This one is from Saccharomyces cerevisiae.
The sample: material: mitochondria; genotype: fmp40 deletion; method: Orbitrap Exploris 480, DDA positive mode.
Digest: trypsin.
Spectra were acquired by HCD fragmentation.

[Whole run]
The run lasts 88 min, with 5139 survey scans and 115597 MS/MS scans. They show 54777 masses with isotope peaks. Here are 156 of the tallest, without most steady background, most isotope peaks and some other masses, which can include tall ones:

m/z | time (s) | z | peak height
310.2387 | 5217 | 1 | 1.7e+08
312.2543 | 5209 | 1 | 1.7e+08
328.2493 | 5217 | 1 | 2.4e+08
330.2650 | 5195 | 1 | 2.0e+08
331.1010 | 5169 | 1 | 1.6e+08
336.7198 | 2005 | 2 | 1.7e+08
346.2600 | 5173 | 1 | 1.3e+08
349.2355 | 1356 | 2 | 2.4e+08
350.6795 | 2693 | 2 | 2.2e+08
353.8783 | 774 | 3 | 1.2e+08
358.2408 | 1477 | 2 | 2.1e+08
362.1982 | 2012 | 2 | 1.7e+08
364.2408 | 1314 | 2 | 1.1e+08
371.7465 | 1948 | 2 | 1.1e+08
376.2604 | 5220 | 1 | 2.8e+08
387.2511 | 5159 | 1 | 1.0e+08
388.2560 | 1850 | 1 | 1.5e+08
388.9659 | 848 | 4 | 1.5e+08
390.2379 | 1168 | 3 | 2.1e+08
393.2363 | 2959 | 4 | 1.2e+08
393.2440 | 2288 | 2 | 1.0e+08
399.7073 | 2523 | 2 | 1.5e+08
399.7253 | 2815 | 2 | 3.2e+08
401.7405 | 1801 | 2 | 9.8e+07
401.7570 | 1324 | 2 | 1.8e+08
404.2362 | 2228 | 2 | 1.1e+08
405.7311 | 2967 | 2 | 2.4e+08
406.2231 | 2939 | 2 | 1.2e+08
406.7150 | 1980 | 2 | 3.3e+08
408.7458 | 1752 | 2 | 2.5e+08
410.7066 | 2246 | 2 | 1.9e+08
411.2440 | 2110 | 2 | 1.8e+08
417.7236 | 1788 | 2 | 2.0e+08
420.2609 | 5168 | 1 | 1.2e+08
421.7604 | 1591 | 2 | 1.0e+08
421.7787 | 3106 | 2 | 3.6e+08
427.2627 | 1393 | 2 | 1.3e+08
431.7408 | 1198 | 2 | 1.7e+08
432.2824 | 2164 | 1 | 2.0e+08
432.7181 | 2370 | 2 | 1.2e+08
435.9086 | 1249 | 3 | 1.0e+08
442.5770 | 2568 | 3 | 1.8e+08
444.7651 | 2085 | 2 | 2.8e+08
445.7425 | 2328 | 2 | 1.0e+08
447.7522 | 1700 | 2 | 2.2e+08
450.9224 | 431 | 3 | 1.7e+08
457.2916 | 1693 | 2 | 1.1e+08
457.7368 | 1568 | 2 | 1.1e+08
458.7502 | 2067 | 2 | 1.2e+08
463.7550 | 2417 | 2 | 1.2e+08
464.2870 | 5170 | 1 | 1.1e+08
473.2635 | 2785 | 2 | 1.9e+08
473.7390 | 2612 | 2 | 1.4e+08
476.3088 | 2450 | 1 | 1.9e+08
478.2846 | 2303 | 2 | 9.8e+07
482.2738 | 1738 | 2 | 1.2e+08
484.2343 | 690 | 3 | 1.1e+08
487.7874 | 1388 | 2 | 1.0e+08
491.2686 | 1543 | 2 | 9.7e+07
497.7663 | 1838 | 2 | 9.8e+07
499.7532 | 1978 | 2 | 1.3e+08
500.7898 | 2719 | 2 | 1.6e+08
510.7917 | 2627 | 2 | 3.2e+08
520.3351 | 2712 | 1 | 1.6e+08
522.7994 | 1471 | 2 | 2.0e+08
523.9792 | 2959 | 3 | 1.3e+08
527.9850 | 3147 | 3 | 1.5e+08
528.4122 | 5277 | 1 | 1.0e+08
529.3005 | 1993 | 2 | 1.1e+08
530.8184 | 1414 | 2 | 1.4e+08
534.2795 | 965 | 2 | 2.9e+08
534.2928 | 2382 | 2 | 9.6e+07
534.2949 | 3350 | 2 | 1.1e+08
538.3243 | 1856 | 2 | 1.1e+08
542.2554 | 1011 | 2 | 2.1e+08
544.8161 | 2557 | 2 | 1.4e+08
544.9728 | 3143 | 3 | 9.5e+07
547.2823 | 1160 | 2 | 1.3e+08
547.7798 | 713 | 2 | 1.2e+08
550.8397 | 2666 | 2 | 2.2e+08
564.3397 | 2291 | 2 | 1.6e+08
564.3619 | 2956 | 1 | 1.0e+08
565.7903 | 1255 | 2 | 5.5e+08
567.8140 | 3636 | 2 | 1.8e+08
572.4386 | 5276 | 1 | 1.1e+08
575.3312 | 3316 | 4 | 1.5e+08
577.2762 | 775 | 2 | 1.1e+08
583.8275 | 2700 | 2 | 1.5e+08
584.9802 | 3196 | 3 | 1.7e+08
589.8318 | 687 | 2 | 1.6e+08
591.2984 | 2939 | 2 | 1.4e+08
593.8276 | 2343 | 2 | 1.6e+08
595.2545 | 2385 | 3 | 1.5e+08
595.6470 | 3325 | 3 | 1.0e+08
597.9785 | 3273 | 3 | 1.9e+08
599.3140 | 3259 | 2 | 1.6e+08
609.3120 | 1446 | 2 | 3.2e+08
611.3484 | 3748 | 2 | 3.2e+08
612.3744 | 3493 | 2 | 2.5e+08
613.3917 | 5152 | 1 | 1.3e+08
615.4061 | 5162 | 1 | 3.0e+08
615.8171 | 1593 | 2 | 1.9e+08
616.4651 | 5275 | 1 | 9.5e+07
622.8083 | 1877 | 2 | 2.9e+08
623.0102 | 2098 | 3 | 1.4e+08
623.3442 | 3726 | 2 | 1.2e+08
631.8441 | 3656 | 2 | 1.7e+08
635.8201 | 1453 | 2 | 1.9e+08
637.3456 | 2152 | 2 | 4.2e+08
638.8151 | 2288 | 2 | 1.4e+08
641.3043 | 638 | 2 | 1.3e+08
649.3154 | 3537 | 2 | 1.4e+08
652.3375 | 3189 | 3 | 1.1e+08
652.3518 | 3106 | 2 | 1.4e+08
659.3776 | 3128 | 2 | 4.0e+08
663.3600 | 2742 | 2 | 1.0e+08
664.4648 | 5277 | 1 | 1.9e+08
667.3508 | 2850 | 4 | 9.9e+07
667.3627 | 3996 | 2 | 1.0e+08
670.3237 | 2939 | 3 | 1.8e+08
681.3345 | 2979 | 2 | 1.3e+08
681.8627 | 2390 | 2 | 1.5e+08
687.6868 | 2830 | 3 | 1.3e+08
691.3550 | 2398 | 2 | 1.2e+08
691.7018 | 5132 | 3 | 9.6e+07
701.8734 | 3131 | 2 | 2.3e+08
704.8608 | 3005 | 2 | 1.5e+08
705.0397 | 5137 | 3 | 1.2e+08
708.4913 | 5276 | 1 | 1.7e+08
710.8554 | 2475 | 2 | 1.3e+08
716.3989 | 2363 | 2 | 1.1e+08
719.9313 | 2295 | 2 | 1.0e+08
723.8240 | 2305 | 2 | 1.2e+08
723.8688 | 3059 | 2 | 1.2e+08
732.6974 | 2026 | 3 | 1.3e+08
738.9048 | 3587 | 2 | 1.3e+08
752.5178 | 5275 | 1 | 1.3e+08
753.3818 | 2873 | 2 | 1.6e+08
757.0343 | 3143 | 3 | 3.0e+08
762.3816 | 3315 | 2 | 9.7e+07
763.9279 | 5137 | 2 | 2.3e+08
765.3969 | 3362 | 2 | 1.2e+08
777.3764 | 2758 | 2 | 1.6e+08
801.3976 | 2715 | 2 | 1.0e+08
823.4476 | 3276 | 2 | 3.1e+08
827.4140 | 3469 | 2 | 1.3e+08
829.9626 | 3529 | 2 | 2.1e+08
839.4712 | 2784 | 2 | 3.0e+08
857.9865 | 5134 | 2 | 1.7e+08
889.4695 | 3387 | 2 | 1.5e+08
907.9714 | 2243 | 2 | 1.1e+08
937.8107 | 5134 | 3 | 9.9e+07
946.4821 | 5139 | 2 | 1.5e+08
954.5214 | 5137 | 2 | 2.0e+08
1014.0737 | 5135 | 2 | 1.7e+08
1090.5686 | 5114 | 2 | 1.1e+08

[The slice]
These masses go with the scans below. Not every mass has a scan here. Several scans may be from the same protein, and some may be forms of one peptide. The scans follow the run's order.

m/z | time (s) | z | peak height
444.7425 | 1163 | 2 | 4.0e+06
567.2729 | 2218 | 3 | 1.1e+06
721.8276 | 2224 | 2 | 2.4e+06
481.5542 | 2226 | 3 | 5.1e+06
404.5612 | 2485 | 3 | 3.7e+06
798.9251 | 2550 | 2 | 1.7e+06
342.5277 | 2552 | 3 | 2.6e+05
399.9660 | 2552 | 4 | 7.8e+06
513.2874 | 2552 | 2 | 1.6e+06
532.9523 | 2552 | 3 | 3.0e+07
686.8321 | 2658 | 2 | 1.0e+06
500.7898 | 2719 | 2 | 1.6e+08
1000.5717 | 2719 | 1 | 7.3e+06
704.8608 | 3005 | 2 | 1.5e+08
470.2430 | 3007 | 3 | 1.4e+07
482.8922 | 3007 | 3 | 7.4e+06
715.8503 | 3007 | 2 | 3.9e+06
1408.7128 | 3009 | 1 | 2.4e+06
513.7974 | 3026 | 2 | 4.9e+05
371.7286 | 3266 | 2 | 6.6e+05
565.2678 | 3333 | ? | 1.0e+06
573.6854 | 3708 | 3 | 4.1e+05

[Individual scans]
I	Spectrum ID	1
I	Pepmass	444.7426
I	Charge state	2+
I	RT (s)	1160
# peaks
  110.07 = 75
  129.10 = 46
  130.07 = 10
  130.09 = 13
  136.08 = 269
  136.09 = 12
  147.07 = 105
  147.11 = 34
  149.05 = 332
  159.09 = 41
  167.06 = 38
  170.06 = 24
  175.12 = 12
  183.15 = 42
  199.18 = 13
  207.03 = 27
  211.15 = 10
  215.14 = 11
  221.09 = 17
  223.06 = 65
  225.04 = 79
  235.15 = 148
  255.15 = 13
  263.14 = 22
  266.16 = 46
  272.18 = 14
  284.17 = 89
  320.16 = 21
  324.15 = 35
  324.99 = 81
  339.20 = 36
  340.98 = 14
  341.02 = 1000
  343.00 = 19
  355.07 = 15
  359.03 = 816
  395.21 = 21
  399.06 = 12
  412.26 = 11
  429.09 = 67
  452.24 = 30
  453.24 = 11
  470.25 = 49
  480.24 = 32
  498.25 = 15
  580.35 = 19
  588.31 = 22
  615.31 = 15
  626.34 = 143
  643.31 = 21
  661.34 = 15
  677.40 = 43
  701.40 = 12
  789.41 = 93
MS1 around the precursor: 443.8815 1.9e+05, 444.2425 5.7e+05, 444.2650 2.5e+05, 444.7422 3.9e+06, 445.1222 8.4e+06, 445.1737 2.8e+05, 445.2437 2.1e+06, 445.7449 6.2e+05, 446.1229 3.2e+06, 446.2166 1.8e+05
Suggested sequence: VYGVWHK [99%]
Matched peaks: y1 147.11 | y2 284.17 | y3 470.25 | y5 626.34 | y6 789.41 | y6(2+) 395.21 | b2 263.14 | b3 320.16 | y1-H2O 129.10 | y1-NH3 130.09 | y2-H2O 266.16 | y3-H2O 452.24 | a2 235.15 | internal GVWH 480.24 | immonium H 110.07 | immonium Y 136.08 | immonium W 159.09

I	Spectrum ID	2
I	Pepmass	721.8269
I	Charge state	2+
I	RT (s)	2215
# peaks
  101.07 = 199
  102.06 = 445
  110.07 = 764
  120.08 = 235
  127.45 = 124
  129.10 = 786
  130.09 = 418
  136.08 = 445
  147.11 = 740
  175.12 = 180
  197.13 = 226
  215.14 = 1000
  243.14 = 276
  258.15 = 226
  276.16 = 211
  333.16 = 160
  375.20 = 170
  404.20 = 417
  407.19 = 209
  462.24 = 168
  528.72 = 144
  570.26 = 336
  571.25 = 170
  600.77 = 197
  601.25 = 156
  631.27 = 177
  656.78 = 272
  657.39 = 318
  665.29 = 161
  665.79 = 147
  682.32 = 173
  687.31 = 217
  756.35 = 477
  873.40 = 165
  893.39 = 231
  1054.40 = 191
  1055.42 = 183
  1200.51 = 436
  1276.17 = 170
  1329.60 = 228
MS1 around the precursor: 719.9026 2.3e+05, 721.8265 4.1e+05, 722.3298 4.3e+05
Suggested sequence: LEGSYHWYMEK [99%]
Matched peaks: y1 147.11 | y2 276.16 | y3 407.19 | y4 570.26 | y5 756.35 | y6 893.39 | y7(2+) 528.72 | y9 1200.51 | y9(2+) 600.77 | y10(2+) 665.29 | b2 243.14 | b6 687.31 | b7 873.40 | y1-H2O 129.10 | y1-NH3 130.09 | y2-H2O 258.15 | y10-NH3(2+) 656.78 | a2 215.14 | immonium E 102.06 | immonium H 110.07 | immonium Y 136.08

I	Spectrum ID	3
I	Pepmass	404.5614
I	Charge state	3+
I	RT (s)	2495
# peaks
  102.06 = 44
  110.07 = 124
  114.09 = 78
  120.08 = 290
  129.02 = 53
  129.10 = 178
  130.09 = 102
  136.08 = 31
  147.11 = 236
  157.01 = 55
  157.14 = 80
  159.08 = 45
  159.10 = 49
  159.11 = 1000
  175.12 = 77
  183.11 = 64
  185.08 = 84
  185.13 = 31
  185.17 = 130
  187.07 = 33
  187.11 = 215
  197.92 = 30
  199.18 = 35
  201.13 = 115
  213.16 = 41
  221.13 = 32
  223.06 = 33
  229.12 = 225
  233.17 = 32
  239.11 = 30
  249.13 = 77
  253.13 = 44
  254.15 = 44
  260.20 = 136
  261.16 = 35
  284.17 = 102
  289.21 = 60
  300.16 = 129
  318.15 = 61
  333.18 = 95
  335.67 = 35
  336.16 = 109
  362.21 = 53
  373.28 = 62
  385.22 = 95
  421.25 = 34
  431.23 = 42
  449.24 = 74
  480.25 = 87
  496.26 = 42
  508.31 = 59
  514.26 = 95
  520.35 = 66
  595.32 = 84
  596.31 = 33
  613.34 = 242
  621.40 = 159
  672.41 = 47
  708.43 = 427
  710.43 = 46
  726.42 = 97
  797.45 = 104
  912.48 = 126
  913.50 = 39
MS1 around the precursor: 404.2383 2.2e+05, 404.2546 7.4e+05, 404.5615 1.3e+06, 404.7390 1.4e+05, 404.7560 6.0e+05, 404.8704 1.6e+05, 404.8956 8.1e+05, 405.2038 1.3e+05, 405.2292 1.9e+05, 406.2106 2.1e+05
Suggested sequence: SVIDAIVETHK [99%]
Matched peaks: y1 147.11 | y2 284.17 | y3 385.22 | y4 514.26 | y5 613.34 | y6 726.42 | y7 797.45 | y8 912.48 | b2 187.11 | y1-H2O 129.10 | y1-NH3 130.09 | y4-H2O 496.26 | y4-NH3(2+) 249.13 | y5-H2O 595.32 | y5-NH3 596.31 | a2 159.11 | internal AI-CO 157.14 | internal DA-CO 159.08 | internal AI 185.13 | internal DA 187.07 | internal ID-CO 201.13 | internal ID 229.12 | internal TH 239.11 | internal IDA 300.16 | immonium E 102.06 | immonium H 110.07

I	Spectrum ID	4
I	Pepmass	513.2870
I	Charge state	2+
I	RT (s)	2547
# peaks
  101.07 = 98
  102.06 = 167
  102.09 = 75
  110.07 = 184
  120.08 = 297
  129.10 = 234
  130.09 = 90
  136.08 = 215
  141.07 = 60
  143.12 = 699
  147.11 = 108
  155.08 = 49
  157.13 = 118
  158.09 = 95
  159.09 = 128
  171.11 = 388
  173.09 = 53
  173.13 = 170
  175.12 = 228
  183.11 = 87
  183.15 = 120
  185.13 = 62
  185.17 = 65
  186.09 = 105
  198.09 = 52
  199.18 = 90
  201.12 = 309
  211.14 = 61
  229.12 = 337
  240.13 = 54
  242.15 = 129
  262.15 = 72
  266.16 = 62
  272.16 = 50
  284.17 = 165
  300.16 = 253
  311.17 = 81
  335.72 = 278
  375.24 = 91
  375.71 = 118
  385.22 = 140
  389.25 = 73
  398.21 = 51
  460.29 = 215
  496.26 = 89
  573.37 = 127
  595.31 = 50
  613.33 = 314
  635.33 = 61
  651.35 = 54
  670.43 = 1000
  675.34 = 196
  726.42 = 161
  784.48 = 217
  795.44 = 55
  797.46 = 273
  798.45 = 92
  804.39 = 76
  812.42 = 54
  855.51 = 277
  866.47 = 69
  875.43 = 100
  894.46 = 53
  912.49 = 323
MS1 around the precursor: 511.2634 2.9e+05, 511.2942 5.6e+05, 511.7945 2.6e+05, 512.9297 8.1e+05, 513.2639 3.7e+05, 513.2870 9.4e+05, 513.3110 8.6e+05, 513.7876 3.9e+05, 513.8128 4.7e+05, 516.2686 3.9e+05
Against scan 3, this peptide measures about 186.10 Da lighter. The peaks in common include scan 3's y1, y2, y3, y5, y6, y7 and y8.
Suggested sequence: IDAIVETHK [99%]
Matched peaks: y1 147.11 | y2 284.17 | y3 385.22 | y5 613.33 | y6 726.42 | y7 797.46 | y8 912.49 | b2 229.12 | b3 300.16 | y1-H2O 129.10 | y1-NH3 130.09 | y2-H2O 266.16 | y4-H2O 496.26 | a2 201.12 | a3 272.16 | immonium E 102.06 | immonium H 110.07

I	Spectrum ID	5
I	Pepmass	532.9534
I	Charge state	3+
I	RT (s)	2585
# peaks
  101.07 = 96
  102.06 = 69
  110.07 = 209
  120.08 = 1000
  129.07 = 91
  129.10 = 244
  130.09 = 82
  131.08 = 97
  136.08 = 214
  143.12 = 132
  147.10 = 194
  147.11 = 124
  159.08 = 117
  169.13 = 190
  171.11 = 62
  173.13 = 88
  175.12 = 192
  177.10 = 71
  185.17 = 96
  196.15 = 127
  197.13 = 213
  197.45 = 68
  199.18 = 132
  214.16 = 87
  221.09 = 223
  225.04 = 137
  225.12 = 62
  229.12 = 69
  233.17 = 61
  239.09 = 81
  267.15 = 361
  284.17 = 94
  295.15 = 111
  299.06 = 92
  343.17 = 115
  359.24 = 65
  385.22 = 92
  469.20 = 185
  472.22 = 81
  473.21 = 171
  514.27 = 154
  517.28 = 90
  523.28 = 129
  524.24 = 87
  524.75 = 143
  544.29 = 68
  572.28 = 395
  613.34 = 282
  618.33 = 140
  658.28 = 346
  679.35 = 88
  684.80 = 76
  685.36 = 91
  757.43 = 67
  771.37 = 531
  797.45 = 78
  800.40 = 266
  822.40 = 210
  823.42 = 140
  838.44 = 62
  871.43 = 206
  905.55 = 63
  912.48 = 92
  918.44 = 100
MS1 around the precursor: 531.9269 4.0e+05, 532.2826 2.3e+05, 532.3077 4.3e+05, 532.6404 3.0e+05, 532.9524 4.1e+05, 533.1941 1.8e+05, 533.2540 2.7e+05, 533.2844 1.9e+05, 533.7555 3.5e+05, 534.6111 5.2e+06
Against scan 3, the neutral mass is about 385.18 Da heavier. Shared peaks include scan 3's y1, y2, y3, y4, y5, y7 and y8. Shifted by that mass: scan 3's b2 to 572.28 (b5 here).
Suggested sequence: DRNSVIDAIVETHK [99%]
Matched peaks: y1 147.11 | y2 284.17 | y3 385.22 | y4 514.27 | y5 613.34 | y7 797.45 | y8 912.48 | b4 473.21 | b5 572.28 | b6 685.36 | b7 800.40 | b8 871.43 | y1-H2O 129.10 | y1-NH3 130.09 | a5 544.29 | immonium E 102.06 | immonium H 110.07

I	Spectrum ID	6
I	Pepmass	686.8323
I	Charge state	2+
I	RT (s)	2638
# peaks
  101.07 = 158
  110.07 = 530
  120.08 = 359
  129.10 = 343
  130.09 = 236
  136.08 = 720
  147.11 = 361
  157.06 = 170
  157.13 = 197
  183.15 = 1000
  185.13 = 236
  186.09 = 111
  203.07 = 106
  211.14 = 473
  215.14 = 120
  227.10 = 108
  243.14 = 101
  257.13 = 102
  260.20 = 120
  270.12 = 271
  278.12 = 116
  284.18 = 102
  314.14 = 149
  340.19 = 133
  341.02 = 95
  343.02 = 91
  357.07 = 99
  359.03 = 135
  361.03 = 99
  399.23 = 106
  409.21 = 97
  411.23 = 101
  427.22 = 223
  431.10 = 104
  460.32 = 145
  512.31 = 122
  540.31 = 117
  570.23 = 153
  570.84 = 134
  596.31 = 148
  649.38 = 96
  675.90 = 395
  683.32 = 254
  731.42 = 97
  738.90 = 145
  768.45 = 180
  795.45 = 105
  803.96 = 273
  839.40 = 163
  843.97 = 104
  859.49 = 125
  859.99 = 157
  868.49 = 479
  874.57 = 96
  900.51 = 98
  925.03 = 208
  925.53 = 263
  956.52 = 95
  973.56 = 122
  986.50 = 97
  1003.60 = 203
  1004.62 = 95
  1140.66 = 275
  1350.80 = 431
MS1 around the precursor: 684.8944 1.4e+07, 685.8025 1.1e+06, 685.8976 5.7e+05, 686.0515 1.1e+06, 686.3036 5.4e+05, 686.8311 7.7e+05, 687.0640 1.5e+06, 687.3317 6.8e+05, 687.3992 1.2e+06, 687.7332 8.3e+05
Suggested sequence: IASDFGVLNDAHN [75%]
Matched peaks: y2 270.12 | y5 570.23 | y6 683.32 | y8 839.40 | b2 185.13 | a2 157.13 | immonium H 110.07 | immonium F 120.08

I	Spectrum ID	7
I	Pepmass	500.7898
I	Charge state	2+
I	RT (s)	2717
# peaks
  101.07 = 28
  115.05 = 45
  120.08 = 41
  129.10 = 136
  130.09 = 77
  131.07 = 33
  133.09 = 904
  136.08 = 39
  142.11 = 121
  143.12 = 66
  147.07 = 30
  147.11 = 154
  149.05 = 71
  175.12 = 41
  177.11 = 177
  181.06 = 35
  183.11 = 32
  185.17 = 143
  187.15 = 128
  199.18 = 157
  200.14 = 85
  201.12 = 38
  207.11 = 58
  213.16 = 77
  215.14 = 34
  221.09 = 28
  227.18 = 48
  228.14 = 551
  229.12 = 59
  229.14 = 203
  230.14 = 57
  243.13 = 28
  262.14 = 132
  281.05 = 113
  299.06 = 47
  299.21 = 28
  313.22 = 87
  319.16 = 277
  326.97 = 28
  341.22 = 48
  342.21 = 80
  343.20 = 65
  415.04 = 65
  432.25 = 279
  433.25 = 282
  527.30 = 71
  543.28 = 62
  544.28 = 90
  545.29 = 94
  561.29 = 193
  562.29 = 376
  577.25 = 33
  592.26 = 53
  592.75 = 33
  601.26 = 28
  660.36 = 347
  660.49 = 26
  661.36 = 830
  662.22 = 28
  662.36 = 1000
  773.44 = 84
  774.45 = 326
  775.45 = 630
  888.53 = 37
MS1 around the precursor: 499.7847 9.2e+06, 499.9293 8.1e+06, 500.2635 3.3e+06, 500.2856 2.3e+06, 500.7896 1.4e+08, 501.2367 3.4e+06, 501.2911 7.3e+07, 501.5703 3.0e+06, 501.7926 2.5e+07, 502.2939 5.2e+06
Suggested sequence: GGLIVELGDK [99%]
Matched peaks: y1 147.11 | y2 262.14 | y3 319.16 | y4 432.25 | y5 561.29 | y6 660.36 | y7 773.44 | b2 115.05 | b3 228.14 | b4 341.22 | y1-H2O 129.10 | y1-NH3 130.09 | y5-H2O 543.28 | a3 200.14 | a4 313.22

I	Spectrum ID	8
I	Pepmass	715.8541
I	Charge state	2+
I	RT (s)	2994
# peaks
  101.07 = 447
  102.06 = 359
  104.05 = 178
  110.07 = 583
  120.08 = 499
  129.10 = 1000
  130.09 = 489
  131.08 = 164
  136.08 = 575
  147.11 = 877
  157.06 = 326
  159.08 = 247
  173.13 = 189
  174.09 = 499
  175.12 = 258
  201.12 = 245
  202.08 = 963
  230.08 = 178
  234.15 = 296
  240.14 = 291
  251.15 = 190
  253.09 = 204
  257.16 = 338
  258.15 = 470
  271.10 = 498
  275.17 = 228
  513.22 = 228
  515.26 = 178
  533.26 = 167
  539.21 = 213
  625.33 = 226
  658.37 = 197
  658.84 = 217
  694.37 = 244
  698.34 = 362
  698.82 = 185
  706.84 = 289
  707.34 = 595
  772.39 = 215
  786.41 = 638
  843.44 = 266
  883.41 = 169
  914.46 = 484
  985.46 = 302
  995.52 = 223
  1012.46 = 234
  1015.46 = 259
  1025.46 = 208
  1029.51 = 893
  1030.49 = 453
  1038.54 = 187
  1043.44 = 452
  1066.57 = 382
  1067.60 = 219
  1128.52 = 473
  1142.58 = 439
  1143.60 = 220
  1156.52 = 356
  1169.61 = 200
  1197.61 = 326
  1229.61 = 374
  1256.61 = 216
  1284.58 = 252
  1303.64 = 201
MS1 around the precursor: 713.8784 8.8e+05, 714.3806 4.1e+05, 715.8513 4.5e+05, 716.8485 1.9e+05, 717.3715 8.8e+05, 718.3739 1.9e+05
Suggested sequence: none found

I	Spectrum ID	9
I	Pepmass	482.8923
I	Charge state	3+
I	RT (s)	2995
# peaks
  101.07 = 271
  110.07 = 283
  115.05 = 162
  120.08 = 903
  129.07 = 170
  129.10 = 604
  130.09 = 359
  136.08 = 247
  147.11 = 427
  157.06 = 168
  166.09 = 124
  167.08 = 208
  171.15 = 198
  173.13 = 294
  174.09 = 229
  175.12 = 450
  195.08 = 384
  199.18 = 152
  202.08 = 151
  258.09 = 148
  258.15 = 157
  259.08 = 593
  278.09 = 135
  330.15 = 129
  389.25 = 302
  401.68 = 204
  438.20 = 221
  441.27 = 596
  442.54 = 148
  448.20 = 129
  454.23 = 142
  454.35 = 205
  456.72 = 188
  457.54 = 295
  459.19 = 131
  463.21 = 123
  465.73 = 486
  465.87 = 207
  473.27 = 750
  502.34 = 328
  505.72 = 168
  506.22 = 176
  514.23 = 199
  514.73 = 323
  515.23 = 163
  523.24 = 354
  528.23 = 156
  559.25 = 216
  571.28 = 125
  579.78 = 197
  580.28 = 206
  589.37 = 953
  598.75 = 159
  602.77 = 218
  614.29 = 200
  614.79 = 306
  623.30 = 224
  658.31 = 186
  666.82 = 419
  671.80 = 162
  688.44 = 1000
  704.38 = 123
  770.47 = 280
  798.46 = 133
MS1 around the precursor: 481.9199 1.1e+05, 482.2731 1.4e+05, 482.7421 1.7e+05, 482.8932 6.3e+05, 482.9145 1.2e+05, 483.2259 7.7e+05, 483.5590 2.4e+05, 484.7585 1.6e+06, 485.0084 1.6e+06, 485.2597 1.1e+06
Suggested sequence: unknown

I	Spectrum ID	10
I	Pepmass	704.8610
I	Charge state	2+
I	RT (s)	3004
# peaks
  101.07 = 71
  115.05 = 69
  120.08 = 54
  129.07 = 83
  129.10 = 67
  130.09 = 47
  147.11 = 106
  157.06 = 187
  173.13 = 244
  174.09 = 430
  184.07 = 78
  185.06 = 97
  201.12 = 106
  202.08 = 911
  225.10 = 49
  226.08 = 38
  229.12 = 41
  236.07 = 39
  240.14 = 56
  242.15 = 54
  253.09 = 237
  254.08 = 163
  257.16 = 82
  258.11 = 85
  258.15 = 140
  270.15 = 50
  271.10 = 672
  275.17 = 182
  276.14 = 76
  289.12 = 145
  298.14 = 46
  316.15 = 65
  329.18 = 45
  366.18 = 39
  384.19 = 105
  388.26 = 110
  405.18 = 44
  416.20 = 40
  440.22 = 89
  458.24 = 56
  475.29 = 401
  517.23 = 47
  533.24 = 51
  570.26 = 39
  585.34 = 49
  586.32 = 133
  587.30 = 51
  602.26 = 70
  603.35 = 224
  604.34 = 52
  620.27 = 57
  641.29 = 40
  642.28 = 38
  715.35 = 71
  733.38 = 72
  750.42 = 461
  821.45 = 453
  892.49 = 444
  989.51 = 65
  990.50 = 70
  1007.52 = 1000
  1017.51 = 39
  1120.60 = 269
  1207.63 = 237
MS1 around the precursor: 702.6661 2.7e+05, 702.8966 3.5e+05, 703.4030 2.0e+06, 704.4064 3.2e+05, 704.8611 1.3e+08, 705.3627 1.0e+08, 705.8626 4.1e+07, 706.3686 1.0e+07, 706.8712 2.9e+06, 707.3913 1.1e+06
Suggested sequence: NSSIDAAFQSLQK [99%]
Matched peaks: y1 147.11 | y2 275.17 | y3 388.26 | y4 475.29 | y5 603.35 | y6 750.42 | y7 821.45 | y8 892.49 | y9 1007.52 | y10 1120.60 | y11 1207.63 | b2 202.08 | b3 289.12 | b5 517.23 | y1-H2O 129.10 | y1-NH3 130.09 | y2-H2O 257.16 | y2-NH3 258.15 | y5-H2O 585.34 | y5-NH3 586.32 | y9-H2O 989.51 | y9-NH3 990.50 | b2-H2O 184.07 | b2-NH3 185.06 | b3-H2O 271.10 | b4-H2O 384.19 | b7-H2O 641.29 | b7-NH3 642.28 | a2 174.09 | internal SI-CO 173.13 | internal SI 201.12 | internal ID 229.12 | internal LQ 242.15 | internal DAA 258.11 | internal FQ 276.14 | internal SID-H2O 298.14 | internal SID 316.15 | internal QSL 329.18 | internal DAAF 405.18 | immonium Q 101.07 | immonium F 120.08

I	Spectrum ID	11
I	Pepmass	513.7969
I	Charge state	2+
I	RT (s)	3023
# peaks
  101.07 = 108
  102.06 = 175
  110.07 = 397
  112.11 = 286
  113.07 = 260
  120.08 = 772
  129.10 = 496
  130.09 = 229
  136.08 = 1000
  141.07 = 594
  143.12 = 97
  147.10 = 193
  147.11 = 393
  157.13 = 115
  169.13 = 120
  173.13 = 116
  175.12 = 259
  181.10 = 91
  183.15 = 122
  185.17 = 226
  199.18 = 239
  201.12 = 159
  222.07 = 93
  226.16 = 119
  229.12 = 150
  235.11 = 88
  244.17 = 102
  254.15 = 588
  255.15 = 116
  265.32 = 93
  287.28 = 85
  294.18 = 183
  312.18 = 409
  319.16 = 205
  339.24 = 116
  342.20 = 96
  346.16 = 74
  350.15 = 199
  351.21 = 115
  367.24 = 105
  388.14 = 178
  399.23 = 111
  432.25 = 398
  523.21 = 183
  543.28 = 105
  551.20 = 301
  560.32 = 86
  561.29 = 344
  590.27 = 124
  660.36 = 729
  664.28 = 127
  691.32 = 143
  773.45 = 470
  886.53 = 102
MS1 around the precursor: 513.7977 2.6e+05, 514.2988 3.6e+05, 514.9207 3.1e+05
Compared with scan 7, the neutral mass is about 26.01 Da heavier. The peaks in common include that scan's y1, y3, y4, y5, y6 and y7. Shifted by that mass: that scan's b2 to 141.07, b3 to 254.15, b4 to 367.24.
Suggested sequence: (+26.02)-GGLIVELGDK [85%]
Matched peaks: y1 147.11 | y3 319.16 | y4 432.25 | y5 561.29 | y6 660.36 | y7 773.45 | y8 886.53 | b2 141.07 | b3 254.15 | b4 367.24 | y1-H2O 129.10 | y1-NH3 130.09 | y5-H2O 543.28 | a2 113.07 | a3 226.16 | a4 339.24 | internal VELG 399.23 | immonium E 102.06

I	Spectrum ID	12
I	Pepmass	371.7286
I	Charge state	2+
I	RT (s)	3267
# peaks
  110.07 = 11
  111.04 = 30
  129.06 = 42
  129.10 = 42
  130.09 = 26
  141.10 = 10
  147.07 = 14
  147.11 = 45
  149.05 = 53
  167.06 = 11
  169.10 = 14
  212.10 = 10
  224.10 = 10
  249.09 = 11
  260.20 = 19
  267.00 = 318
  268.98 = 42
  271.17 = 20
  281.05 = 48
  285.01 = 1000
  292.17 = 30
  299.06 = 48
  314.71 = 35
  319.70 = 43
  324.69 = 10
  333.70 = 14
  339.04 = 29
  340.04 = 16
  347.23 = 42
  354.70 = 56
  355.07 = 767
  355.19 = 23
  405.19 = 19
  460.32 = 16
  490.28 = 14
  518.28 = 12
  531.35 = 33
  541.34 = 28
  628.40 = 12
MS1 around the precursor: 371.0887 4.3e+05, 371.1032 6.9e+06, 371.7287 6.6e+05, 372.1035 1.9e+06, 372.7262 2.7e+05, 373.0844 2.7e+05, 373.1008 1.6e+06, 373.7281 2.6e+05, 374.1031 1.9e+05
Suggested sequence: NPALSLK [90%]
Matched peaks: y1 147.11 | y2 260.20 | y3 347.23 | y4 460.32 | y5 531.35 | y6 628.40 | y6(2+) 314.71 | b2 212.10 | y1-H2O 129.10 | y1-NH3 130.09

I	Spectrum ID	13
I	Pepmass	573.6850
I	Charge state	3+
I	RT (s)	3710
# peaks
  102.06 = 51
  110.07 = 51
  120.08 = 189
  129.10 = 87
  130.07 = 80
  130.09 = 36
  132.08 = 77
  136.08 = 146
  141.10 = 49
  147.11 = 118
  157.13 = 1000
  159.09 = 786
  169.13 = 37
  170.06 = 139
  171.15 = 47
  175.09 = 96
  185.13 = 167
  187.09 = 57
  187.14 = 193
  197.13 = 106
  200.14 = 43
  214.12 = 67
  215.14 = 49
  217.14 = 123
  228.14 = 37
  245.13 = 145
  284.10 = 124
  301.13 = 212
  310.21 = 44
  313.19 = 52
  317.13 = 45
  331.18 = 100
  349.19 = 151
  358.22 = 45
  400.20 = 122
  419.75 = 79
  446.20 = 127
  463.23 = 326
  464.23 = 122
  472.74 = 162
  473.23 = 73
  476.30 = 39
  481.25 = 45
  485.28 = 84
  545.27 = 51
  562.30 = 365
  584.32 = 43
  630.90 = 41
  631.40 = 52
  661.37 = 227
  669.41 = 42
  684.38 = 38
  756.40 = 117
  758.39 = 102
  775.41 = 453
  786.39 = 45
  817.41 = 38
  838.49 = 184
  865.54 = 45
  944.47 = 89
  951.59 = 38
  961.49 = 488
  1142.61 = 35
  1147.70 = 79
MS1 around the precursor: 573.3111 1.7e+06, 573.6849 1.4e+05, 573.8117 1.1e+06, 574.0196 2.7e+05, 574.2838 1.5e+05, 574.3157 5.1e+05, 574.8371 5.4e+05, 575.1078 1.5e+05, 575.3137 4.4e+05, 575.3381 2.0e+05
Suggested sequence: TIPFLPVLPQKPGGVR [70%]
Matched peaks: y5 485.28 | y8 838.49 | y8(2+) 419.75 | y9 951.59 | y9(2+) 476.30 | y11 1147.70 | y12(2+) 630.90 | b2 215.14 | b6 669.41 | b2-H2O 197.13 | a2 187.14 | immonium F 120.08 | y12(2+)+i 631.40

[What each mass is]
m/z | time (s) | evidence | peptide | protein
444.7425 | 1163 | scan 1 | VYGVWHK | SDH4
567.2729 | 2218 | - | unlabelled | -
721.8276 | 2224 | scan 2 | LEGSYHWYMEK | SDH4
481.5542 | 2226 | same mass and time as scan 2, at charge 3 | LEGSYHWYMEK | SDH4
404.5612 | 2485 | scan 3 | SVIDAIVETHK | ATP5
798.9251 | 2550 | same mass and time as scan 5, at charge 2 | DRNSVIDAIVETHK | ATP5
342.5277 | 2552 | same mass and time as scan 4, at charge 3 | IDAIVETHK | ATP5
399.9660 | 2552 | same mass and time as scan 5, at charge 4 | DRNSVIDAIVETHK | ATP5
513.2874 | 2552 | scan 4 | IDAIVETHK | ATP5
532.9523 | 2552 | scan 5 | DRNSVIDAIVETHK | ATP5
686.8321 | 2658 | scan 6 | IASDFGVLNDAHN (uncertain) | ATP5, if the peptide is right
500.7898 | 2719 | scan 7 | GGLIVELGDK | ATP5
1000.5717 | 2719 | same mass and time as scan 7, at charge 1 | GGLIVELGDK | ATP5
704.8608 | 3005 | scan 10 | NSSIDAAFQSLQK | ATP5
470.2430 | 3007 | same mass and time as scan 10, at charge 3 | NSSIDAAFQSLQK | ATP5
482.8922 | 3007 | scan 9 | unlabelled | -
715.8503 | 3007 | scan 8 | unlabelled | -
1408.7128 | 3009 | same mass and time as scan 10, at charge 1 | NSSIDAAFQSLQK | ATP5
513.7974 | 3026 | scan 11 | (+26.02)-GGLIVELGDK | ATP5
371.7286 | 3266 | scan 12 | NPALSLK | ATP5
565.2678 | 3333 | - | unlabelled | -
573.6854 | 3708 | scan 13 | TIPFLPVLPQKPGGVR (uncertain) | SDH4, if the peptide is right

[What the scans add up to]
- Scans 1 and 2: 2 peptides of Succinate dehydrogenase [ubiquinone] cytochrome b small subunit, mitochondrial (SDH4, P37298). These scans cover residues 63-73 and 125-131 of its 181 residues. Scan 13 may belong here too.
- Scans 3, 4, 5, 7, 10, 11 and 12: 6 peptides of ATP synthase subunit 5, mitochondrial (ATP5, P09457). These scans cover residues 47-59, 76-96 and 182-191 of its 212 residues. Scan 6 may belong here too.